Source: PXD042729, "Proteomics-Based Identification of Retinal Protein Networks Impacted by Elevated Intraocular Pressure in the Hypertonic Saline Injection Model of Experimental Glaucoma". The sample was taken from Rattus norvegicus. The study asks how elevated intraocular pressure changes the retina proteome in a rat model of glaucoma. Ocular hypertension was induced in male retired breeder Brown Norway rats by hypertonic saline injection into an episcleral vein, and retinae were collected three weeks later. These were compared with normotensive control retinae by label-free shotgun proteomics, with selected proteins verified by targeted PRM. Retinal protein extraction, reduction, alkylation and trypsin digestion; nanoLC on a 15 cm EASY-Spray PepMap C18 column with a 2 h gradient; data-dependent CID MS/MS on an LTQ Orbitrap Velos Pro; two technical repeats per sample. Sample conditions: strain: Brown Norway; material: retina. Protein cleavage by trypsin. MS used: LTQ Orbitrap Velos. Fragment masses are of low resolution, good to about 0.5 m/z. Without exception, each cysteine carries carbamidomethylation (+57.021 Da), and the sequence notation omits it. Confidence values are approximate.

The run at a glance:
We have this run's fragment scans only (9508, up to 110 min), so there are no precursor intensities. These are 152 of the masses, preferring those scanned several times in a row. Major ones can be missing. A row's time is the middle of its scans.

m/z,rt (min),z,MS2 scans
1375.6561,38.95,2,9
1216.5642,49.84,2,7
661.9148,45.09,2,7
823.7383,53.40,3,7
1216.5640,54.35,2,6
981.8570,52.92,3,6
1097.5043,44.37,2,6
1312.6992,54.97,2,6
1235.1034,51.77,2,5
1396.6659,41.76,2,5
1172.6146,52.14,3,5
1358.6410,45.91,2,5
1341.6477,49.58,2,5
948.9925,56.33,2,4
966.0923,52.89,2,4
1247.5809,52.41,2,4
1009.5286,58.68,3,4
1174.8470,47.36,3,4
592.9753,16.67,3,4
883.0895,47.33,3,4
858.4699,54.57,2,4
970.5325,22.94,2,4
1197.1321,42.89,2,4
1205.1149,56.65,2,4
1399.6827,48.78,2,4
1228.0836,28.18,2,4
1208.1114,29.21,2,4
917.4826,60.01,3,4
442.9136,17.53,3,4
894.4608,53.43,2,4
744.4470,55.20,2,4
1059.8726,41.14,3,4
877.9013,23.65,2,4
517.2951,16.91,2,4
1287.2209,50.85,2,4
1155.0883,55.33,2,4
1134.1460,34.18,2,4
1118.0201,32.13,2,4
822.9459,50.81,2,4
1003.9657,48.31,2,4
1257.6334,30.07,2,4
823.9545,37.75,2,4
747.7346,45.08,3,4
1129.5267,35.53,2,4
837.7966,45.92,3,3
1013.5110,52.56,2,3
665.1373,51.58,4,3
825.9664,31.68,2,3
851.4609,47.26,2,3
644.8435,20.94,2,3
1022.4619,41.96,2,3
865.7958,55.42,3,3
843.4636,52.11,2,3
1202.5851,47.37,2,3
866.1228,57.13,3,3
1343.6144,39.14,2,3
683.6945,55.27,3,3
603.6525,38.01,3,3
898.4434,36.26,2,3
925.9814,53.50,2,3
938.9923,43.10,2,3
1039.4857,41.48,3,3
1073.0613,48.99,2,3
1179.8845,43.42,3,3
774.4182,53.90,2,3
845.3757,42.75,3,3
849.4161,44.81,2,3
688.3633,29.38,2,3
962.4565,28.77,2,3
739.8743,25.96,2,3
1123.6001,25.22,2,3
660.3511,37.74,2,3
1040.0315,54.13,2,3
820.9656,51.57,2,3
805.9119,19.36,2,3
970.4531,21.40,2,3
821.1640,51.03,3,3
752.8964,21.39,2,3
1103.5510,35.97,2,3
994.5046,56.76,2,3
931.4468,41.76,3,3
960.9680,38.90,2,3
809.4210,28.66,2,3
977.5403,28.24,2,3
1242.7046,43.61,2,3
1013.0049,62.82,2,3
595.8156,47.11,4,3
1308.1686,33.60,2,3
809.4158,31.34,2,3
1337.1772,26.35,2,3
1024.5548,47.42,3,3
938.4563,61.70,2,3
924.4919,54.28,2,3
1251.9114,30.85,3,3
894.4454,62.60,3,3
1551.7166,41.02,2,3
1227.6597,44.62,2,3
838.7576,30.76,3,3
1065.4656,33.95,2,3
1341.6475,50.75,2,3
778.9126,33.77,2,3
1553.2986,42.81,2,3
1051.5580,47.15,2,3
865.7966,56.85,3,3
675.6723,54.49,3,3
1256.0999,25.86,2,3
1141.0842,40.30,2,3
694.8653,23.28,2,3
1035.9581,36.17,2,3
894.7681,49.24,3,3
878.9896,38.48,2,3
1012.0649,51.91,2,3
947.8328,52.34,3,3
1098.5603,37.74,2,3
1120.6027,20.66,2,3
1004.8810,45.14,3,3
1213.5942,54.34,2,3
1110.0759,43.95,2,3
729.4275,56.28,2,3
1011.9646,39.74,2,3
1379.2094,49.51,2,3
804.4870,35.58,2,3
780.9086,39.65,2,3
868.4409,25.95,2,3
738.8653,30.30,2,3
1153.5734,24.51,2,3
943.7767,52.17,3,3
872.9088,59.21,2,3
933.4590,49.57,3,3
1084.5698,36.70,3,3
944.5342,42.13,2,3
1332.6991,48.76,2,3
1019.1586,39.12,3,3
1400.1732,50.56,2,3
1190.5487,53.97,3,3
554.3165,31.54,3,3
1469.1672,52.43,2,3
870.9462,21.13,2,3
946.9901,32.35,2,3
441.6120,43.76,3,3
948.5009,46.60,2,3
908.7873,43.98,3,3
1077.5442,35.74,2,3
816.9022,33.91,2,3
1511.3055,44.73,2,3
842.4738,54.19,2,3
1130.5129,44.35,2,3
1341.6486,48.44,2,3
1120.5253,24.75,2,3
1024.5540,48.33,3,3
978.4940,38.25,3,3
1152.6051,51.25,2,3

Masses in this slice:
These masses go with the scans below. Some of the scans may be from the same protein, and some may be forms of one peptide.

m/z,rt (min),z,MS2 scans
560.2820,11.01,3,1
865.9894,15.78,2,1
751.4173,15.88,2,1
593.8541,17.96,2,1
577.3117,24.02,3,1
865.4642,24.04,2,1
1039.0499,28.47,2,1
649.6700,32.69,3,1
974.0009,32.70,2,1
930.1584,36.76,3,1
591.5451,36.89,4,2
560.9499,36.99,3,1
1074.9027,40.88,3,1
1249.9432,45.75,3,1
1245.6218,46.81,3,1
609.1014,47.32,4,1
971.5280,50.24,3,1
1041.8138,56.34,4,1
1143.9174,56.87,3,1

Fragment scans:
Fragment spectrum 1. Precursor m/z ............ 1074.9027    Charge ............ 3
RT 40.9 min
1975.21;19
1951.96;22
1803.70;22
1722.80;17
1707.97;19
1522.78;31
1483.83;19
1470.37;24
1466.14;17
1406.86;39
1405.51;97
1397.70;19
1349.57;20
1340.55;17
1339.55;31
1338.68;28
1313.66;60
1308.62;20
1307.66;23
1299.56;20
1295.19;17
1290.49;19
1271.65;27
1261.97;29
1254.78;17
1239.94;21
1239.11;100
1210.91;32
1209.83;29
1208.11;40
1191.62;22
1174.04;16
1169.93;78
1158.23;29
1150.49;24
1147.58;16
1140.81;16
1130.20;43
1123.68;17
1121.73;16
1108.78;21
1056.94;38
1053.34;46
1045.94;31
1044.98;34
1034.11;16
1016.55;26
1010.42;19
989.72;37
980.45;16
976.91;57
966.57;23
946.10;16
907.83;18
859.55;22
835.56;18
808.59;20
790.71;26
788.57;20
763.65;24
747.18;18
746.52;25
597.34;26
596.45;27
What each peak is:
596.45  y6
808.59  y8
1121.73  y11
1338.68  y13
790.71  y15++
1951.96  y18
976.91  y18++
1239.11  y23++
1295.19  y24++
1405.51  y26++
746.52  b7
1108.78  b20++
1158.23  b21++
1313.66  b24++
1397.70  b26++
Sequence: ANVKGYLGPEQLPDCLKGCDVVVIPAGVPR picked at isotope +1 (confidence 50%); or AN[Deamidated]VKGYLGPEQLPDCLKGCDVVVIPAGVPR (confidence 20%); or ANVKGYLGPEQ[Deamidated]LPDCLKGCDVVVIPAGVPR (confidence 15%)

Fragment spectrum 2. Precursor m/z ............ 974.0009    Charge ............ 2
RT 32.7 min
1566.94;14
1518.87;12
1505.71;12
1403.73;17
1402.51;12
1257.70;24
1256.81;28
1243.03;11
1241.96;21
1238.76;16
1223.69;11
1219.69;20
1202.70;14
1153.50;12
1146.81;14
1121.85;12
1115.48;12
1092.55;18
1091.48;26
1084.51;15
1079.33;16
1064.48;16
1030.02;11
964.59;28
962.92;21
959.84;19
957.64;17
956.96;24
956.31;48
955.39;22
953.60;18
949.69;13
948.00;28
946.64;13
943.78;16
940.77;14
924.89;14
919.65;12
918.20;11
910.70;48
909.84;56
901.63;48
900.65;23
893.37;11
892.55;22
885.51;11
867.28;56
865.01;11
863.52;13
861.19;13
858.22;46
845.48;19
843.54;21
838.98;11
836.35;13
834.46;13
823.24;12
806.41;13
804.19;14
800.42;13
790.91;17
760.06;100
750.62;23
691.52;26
What each peak is:
691.52  y5
806.41  y6
1091.48  y8
1219.69  y9
1518.87  y12
760.06  y12++
867.28  y14++
1256.81  b11
1403.73  b12
1566.94  b13
1202.70  y9-NH3
1238.76  b11-H2O
1092.55  y8 isotope
1257.70  b11 isotope
Sequence: LTVDGLEKERDFYFSK (confidence 99%)

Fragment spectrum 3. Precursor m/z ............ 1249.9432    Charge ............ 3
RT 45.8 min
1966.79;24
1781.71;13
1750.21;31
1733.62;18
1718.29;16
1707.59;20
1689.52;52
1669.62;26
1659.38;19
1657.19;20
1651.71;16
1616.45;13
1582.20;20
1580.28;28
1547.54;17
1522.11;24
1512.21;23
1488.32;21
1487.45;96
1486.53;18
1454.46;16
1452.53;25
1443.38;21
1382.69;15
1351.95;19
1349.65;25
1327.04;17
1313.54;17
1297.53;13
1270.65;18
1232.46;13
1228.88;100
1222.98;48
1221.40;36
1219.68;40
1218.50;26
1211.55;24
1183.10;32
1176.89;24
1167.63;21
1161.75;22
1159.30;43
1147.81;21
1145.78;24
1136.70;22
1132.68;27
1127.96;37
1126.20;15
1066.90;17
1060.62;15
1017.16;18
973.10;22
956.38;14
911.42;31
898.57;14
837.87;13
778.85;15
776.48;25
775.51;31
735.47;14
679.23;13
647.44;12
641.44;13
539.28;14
What each peak is:
775.51  y7
1313.54  y12
778.85  y14++
1145.78  y21++
1270.65  y23++
1522.11  y27++
1781.71  y31++
1060.62  b9
1707.59  b14
1486.53  b26++
1750.21  b31++
1136.70  y21-H2O++
956.38  y18++ or y9-H2O
Sequence: SPWSMDENLM[Oxidation]HISYEAGILENPKNQAPPGLYTK picked at isotope +1 (confidence 65%); or SPWSM[Oxidation]DENLMHISYEAGILENPKNQAPPGLYTK picked at isotope +1 (confidence 20%)
The doubt is over which residue is modified.

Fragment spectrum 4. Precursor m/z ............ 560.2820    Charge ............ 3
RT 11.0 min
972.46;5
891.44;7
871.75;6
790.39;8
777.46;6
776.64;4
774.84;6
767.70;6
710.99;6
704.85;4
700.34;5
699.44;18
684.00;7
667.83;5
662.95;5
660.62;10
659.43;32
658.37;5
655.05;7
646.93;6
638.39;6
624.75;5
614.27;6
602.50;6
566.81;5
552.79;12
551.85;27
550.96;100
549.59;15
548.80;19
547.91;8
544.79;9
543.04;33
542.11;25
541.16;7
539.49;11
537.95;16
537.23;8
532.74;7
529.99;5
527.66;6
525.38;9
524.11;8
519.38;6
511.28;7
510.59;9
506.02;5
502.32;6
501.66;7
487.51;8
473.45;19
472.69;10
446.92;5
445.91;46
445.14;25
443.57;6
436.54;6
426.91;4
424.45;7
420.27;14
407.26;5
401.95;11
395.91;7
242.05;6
What each peak is:
473.45  y4
602.50  y5
659.43  y6
790.39  y7
395.91  y7++
445.14  b8++
510.59  b9++
539.49  b10++
667.83  b12++
660.62  y6 isotope
Sequence: KLKEGDSMMGEQVAR (confidence 99%)

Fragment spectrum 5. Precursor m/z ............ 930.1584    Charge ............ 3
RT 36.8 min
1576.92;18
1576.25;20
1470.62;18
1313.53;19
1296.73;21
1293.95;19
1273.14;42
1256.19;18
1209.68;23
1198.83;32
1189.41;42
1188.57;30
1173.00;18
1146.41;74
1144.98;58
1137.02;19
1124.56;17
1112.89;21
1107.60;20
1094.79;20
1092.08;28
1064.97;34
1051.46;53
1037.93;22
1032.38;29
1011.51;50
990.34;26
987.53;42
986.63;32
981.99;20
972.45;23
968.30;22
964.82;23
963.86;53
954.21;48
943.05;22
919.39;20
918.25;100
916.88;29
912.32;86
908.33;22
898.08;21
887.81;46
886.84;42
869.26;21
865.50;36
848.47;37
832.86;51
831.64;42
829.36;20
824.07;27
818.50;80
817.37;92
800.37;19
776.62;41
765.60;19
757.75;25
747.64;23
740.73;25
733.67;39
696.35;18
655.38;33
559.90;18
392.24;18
What each peak is:
392.24  y3
817.37  y8
954.21  y9
1011.51  y10
1124.56  y11
747.64  y16++
968.30  y20++
1032.38  y21++
1144.98  y23++
1188.57  y24++
740.73  b15++
832.86  b17++
986.63  b20++
1092.08  b22++
800.37  y8-NH3
1107.60  y11-NH3
696.35  b14-H2O++
824.07  b17-H2O++
918.25  b19++ or y19++
Sequence: ELGLSPEKVNIDGGAIALGHPLGASGCR (confidence 90%)

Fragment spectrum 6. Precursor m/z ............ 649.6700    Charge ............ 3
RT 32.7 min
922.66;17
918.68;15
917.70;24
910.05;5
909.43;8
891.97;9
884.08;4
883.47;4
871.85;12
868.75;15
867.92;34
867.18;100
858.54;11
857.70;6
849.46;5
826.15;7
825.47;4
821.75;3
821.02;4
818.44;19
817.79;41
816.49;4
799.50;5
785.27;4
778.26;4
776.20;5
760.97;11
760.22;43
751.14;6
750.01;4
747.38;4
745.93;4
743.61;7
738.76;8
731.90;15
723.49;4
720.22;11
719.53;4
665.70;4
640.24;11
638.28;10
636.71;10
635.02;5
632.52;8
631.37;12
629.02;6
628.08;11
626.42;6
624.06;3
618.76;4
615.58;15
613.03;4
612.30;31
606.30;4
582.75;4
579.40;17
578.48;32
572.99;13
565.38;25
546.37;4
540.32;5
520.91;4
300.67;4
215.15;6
What each peak is:
546.37  y8++
760.22  y12++
817.79  y13++
867.18  y14++
578.48  y14+++
917.70  y15++
612.30  y15+++
215.15  b2
891.97  b15-H2O++
Sequence: LTVDGLEKERDFYFSK (confidence 90%)

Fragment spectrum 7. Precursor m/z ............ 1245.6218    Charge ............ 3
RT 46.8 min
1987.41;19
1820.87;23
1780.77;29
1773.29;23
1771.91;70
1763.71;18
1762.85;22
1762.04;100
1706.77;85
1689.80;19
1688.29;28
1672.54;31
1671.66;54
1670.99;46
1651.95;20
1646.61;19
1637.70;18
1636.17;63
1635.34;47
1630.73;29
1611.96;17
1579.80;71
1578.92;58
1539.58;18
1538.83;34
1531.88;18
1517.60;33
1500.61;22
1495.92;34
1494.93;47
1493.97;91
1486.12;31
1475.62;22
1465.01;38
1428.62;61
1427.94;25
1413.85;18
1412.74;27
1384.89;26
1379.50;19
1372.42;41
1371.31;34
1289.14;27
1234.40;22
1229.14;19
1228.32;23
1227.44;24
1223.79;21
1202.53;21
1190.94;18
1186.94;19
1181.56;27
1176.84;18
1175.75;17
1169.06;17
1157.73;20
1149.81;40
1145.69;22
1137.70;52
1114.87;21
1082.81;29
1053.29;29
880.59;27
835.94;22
What each peak is:
1157.73  y10
1372.42  y12
1500.61  y13
1428.62  y24++
1493.97  y25++
1578.92  y27++
1635.34  y28++
1670.99  y29++
1706.77  y30++
1579.80  b15
1820.87  b17
1053.29  b19++
1181.56  b21++
1289.14  b23++
1538.83  b27++
1688.29  b30++
1149.81  b31+++
1780.77  b32++
1689.80  b16-H2O
Sequence: GHQAALGLMDEQEQAQLRQEQQSLEQEGLEALR picked at isotope +1 (confidence 90%)

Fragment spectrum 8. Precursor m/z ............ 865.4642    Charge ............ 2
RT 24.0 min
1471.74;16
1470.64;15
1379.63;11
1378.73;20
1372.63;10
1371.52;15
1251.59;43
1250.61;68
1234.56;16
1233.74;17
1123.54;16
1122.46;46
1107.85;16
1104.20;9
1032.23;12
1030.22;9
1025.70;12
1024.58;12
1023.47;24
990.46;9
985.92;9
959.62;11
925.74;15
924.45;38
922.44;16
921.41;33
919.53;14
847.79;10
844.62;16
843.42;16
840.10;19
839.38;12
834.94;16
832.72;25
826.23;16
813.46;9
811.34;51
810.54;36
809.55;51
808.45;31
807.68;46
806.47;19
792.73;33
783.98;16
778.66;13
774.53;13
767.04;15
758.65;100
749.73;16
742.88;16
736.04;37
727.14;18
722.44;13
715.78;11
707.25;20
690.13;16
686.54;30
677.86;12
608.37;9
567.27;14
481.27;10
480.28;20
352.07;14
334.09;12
What each peak is:
722.44  y6
809.55  y7
924.45  y8
1023.47  y9
1122.46  y10
1250.61  y11
1378.73  y12
758.65  y13++
352.07  b3
480.28  b4
608.37  b5
707.25  b6
806.47  b7
921.41  b8
1371.52  b12
1470.64  b13
736.04  b13++
334.09  b3-H2O
990.46  b9-H2O
922.44  b8 isotope
1024.58  y9 isotope
1123.54  y10 isotope
1251.59  y11 isotope
1372.63  b12 isotope
1379.63  y12 isotope
1471.74  b13 isotope
Sequence: DVHKQVVDSAYEVIK (confidence 99%)

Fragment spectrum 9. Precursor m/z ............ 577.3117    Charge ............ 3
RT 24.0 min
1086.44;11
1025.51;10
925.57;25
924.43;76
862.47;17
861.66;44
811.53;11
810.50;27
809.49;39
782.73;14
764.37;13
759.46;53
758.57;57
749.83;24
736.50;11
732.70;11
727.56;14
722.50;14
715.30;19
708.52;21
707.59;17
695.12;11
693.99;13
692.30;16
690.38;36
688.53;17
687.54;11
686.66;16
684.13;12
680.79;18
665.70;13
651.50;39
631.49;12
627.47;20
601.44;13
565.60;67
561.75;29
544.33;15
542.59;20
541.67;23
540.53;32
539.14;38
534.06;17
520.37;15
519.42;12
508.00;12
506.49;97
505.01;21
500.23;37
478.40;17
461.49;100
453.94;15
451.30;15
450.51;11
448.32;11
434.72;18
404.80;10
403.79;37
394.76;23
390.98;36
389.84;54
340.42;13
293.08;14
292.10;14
The same neutral mass as scan 8, in a different charge state and at about the same time. Shared peaks include that scan's b6, y6, y7, y8 and y13++.
What each peak is:
651.50  y5
722.50  y6
809.49  y7
924.43  y8
561.75  y10++
758.57  y13++
539.14  y14+++
707.59  b6
403.79  b7++
461.49  b8++
505.01  b9++
540.53  b10++
686.66  b12++
690.38  y12++ or b6-NH3
925.57  y8 isotope
Sequence: DVHKQVVDSAYEVIK (confidence 99%)

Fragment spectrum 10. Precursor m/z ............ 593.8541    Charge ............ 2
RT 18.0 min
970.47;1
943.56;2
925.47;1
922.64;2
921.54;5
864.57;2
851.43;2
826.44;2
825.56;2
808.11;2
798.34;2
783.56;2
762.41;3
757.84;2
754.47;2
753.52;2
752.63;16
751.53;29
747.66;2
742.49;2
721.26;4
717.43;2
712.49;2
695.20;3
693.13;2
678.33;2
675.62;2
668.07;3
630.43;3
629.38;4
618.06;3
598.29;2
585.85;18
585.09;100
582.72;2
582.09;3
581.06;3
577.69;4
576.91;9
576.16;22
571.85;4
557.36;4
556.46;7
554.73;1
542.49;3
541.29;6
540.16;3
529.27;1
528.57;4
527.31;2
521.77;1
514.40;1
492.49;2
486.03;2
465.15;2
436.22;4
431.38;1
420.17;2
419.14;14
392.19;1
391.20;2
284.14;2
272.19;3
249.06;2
What each peak is:
541.29  y5
751.53  y7
921.54  y9
436.22  b4
419.14  b4-NH3
629.38  b6-NH3
585.09  precursor-H2O++
420.17  b4-NH3 isotope
752.63  y7 isotope
922.64  y9 isotope
Sequence: QHGIPIPVTPK (confidence 80%)

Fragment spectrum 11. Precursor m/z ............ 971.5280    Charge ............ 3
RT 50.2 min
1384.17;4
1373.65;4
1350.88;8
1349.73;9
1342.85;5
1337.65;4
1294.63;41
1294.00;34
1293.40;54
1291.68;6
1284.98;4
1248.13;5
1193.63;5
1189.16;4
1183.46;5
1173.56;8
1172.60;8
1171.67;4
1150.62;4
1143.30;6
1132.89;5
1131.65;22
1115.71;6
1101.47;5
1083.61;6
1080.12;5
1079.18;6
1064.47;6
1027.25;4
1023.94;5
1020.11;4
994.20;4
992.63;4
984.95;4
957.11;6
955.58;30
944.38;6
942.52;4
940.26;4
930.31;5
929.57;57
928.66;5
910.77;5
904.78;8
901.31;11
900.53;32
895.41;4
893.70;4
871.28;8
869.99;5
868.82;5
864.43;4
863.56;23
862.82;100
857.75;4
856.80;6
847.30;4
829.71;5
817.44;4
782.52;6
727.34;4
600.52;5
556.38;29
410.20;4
What each peak is:
893.70  y16++
1131.65  y20++
1293.40  y23++
862.82  y23+++
1349.73  y24++
900.53  y24+++
Sequence: TIIPLISQCTPKVDFPQDQLATLTGR (confidence 55%)

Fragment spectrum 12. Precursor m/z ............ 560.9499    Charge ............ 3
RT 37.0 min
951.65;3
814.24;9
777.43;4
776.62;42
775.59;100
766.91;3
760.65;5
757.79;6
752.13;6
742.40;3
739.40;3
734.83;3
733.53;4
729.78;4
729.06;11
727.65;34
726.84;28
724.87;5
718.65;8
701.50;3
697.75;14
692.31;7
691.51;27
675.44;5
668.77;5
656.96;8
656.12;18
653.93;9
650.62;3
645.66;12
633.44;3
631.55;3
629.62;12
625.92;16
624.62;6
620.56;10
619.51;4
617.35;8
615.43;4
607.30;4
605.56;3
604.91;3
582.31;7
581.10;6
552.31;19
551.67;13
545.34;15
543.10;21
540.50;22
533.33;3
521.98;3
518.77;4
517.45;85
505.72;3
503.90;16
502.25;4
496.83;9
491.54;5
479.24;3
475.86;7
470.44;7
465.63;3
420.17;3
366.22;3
What each peak is:
582.31  y11++
656.12  y12++
691.51  y13++
726.84  y14++
775.59  y15++
625.92  b12++
Sequence: MPAAFMGMLKGDNLGK (confidence 99%)

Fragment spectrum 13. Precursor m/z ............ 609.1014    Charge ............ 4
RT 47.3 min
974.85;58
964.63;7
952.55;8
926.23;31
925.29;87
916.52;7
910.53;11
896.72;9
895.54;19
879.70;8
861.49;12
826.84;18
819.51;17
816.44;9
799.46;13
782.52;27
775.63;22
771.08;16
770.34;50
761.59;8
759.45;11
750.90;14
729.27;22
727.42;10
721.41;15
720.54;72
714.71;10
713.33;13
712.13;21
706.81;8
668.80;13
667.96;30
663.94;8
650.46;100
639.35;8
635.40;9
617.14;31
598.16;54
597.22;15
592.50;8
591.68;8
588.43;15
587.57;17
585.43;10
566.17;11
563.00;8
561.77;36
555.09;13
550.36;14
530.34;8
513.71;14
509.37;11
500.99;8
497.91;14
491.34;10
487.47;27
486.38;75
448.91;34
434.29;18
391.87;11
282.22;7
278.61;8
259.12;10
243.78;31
What each peak is:
486.38  y4
243.78  y4++
585.43  y5
550.36  y9++
720.54  y12++
770.34  y13++
826.84  y14++
782.52  b7
391.87  b7++
895.54  b8
497.91  b9++
555.09  b10++
667.96  b12++
925.29  b16++
617.14  b16+++
974.85  b17++
650.46  b17+++
487.47  y4 isotope
896.72  b8 isotope
Sequence: [Acetyl]-AALKDQLIVNLLKEEQVPQNK (confidence 90%)

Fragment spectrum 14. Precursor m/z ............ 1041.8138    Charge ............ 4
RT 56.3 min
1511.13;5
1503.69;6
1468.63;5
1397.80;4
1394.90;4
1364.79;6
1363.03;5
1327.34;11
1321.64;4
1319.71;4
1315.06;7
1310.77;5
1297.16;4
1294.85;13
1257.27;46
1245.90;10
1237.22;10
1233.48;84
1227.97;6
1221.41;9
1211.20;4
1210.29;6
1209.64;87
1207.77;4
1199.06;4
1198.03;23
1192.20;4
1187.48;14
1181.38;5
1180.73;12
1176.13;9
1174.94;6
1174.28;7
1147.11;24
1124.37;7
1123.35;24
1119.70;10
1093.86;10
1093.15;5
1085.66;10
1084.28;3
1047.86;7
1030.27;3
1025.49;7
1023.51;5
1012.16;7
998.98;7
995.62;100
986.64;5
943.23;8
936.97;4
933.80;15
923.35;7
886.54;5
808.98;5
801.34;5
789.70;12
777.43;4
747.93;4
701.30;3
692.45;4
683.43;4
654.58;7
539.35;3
What each peak is:
701.30  y6
1119.70  y10
1176.13  y21++
1123.35  y30+++
1147.11  y31+++
1180.73  y32+++
1209.64  y33+++
1233.48  y34+++
1294.85  y36+++
539.35  b6
1025.49  b11
683.43  y6-H2O
Sequence: ADPLAASTANLSLLLQHPPLPAYTIQGQYAIPHPDQLTK (confidence 90%)

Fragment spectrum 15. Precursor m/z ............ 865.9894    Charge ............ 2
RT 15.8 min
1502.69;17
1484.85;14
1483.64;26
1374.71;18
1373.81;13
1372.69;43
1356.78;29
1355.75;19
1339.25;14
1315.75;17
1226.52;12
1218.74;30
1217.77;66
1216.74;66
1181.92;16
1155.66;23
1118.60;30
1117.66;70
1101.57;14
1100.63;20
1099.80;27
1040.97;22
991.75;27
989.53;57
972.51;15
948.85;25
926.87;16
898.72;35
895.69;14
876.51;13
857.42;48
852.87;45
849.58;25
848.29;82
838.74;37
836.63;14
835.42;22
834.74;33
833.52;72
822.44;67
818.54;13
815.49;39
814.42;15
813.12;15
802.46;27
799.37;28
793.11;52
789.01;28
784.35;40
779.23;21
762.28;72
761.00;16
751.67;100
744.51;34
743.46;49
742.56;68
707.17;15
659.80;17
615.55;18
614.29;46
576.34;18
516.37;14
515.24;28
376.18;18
What each peak is:
376.18  y3
576.34  y5
762.28  y7
833.52  y8
989.53  y10
1117.66  y11
1216.74  y12
1315.75  y13
1372.69  y14
751.67  y15++
815.49  y16++
515.24  b5
614.29  b6
742.56  b7
799.37  b8
898.72  b9
1155.66  b12
1226.52  b13
1355.75  b14
793.11  b16++
972.51  y10-NH3
857.42  precursor-H2O++
1118.60  y11 isotope
1373.81  y14 isotope
Sequence: TKEGVVQGVASVAEKTK (confidence 99%)

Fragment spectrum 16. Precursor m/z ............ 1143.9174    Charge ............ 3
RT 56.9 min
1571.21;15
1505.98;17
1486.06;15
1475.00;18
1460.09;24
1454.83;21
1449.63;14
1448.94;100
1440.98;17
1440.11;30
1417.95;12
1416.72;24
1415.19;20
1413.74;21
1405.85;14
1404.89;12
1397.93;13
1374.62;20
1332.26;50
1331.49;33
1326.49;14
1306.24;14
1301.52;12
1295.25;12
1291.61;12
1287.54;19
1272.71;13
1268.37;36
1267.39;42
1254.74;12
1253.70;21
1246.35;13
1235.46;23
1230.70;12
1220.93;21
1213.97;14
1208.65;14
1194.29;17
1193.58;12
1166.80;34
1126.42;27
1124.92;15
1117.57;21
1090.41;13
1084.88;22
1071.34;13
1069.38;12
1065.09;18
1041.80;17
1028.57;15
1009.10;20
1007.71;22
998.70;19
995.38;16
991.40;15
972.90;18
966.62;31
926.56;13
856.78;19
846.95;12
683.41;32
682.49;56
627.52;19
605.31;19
What each peak is:
682.49  y6
998.70  y9
1166.80  y11
1253.70  y12
627.52  y12++
1454.83  y14
1007.71  y19++
1065.09  y20++
1194.29  y22++
1331.49  y24++
1448.94  y26++
966.62  y26+++
605.31  b6
1416.72  b12
1267.39  b23++
1374.62  b25++
683.41  y6 isotope
1254.74  y12 isotope
Sequence: AFAMIAYKFEEDIIN[Deamidated]SMSNSPATSKPPVTLR (confidence 45%); or AFAMIAYKFEEDIINSMSN[Deamidated]SPATSKPPVTLR (confidence 25%); or AFAMIAYKFEEDIINSMSNSPATSKPPVTLR picked at isotope +1 (confidence 15%)

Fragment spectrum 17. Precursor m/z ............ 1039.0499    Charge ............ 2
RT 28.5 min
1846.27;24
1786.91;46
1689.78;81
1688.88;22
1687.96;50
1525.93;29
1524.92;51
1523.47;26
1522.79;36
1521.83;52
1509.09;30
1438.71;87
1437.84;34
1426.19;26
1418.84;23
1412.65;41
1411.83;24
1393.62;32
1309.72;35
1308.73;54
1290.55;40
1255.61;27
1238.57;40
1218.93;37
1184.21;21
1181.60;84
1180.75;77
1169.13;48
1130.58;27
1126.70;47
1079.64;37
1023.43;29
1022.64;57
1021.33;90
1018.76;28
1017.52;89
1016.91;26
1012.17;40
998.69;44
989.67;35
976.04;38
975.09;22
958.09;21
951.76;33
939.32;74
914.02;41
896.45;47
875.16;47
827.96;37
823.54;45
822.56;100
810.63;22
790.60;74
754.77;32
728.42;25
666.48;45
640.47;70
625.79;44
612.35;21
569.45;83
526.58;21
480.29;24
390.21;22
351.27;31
What each peak is:
390.21  y4
666.48  y6
822.56  y8
951.76  y9
1079.64  y10
1180.75  y11
1308.73  y12
1437.84  y13
1509.09  y14
790.60  y15++
569.45  b6
640.47  b7
998.69  b10
1126.70  b11
1255.61  b12
1411.83  b14
1524.92  b15
1687.96  b16
1786.91  b17
351.27  b4-H2O
480.29  b5-H2O
612.35  a7
823.54  y8 isotope
1309.72  y12 isotope
1525.93  b15 isotope
1688.88  b16 isotope
Sequence: [Gln->pyro-Glu]-QGVTEAAEKTKEGVLYVGSK (confidence 99%)

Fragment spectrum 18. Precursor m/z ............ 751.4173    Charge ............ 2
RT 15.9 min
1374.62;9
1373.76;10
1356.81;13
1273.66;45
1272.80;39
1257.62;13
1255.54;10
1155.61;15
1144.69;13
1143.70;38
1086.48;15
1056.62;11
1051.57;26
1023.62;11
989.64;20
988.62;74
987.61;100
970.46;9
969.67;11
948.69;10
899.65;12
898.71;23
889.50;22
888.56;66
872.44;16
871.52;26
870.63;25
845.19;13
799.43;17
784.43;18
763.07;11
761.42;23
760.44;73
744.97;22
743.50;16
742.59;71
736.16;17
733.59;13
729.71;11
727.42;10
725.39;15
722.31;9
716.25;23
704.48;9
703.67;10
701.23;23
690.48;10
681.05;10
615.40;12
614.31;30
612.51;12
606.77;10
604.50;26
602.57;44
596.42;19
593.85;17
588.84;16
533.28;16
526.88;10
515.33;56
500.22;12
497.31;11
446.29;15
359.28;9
Against scan 15, this peptide measures about 229.14 Da lighter. Shared peaks include that scan's b5, b6, b8, b9 and b12. Moved by the same mass: scan 15's y7 to 533.28 (y5 here), y8 to 604.50 (y6 here), y10 to 760.44 (y8 here), y11 to 888.56 (y9 here), y12 to 987.61 (y10 here).
What each peak is:
446.29  y4
533.28  y5
604.50  y6
703.67  y7
760.44  y8
888.56  y9
987.61  y10
1143.70  y12
1272.80  y13
701.23  y14++
359.28  b3
515.33  b5
614.31  b6
799.43  b8
898.71  b9
969.67  b10
1056.62  b11
1155.61  b12
871.52  y9-NH3
497.31  b5-H2O
596.42  b6-H2O
725.39  b7-NH3
870.63  y9-H2O or a9
742.59  precursor-H2O++
615.40  b6 isotope
761.42  y8 isotope
872.44  y9-NH3 isotope
889.50  y9 isotope
899.65  b9 isotope
988.62  y10 isotope
1144.69  y12 isotope
Sequence: TKEGVVQGVASVAEK (confidence 99%)

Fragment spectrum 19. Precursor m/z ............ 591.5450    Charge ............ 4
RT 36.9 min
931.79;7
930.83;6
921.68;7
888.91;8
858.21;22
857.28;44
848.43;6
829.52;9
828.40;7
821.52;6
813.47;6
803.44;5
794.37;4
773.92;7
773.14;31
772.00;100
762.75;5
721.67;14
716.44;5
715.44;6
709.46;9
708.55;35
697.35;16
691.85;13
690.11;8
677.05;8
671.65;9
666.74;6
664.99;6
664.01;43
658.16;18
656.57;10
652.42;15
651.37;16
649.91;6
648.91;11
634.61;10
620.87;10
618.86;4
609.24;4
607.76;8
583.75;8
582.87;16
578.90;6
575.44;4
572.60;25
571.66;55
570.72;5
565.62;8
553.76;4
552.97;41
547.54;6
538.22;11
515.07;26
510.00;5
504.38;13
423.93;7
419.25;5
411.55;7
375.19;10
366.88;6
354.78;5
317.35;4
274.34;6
What each peak is:
274.34  y2
375.19  y3
504.38  y4
651.37  y5
708.55  y6
821.52  y7
772.00  b13++
515.07  b13+++
828.40  b14++
552.97  b14+++
857.28  b15++
571.66  b15+++
620.87  b16+++
664.01  b17+++
648.91  b11-H2O++
709.46  y6 isotope
Sequence: RHEFTAECPSVLDLGFETVR (confidence 99%)

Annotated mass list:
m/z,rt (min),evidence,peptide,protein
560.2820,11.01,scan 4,KLKEGDSMMGEQVAR,Ptgr1
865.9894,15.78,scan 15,TKEGVVQGVASVAEKTK,Sncb
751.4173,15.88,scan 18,TKEGVVQGVASVAEK,Sncb
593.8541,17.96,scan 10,QHGIPIPVTPK (uncertain),"Ass1, if the peptide is right"
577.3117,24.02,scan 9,DVHKQVVDSAYEVIK,Ldha
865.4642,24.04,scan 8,DVHKQVVDSAYEVIK,Ldha
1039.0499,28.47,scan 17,[Gln->pyro-Glu]-QGVTEAAEKTKEGVLYVGSK,Sncb
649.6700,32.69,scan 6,LTVDGLEKERDFYFSK,Mapre3
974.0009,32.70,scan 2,LTVDGLEKERDFYFSK,Mapre3
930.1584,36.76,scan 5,ELGLSPEKVNIDGGAIALGHPLGASGCR,Acat2
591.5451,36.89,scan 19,RHEFTAECPSVLDLGFETVR,Cryba4
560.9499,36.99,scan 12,MPAAFMGMLKGDNLGK,Ptgr1
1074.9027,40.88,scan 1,ANVKGYLGPEQLPDCLKGCDVVVIPAGVPR picked at isotope +1 (modification uncertain),Mdh2
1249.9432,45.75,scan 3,SPWSMDENLM[Oxidation]HISYEAGILENPKNQAPPGLYTK picked at isotope +1 (site uncertain),Ass1
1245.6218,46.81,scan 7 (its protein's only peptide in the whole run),GHQAALGLMDEQEQAQLRQEQQSLEQEGLEALR picked at isotope +1,Scrn2 (rests on one peptide)
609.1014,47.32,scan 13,[Acetyl]-AALKDQLIVNLLKEEQVPQNK,Ldha
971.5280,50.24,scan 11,TIIPLISQCTPKVDFPQDQLATLTGR (uncertain),"Mdh2, if the peptide is right"
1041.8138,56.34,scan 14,ADPLAASTANLSLLLQHPPLPAYTIQGQYAIPHPDQLTK,Pcbp3
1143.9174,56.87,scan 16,AFAMIAYKFEEDIIN[Deamidated]SMSNSPATSKPPVTLR (modification uncertain),Pcbp3

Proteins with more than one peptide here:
- Scans 4 and 12: 2 peptides of Prostaglandin reductase 1 (Ptgr1, P97584). These scans cover residues 56-70 and 309-324 of its 329 residues.
- Scans 8, 9 and 13: 2 peptides of L-lactate dehydrogenase A chain (Ldha, P04642). These scans cover residues 2-22 and 229-243 of its 332 residues.
- Scans 14 and 16: 2 peptides of Poly(rC) binding protein 3 (Pcbp3, A0A8I5Y0N5). These scans cover residues 103-133 and 228-266 of its 394 residues.
- Scans 15, 17 and 18: 3 peptides of Beta-synuclein (Sncb, Q63754). These scans cover residues 24-60 of its 137 residues.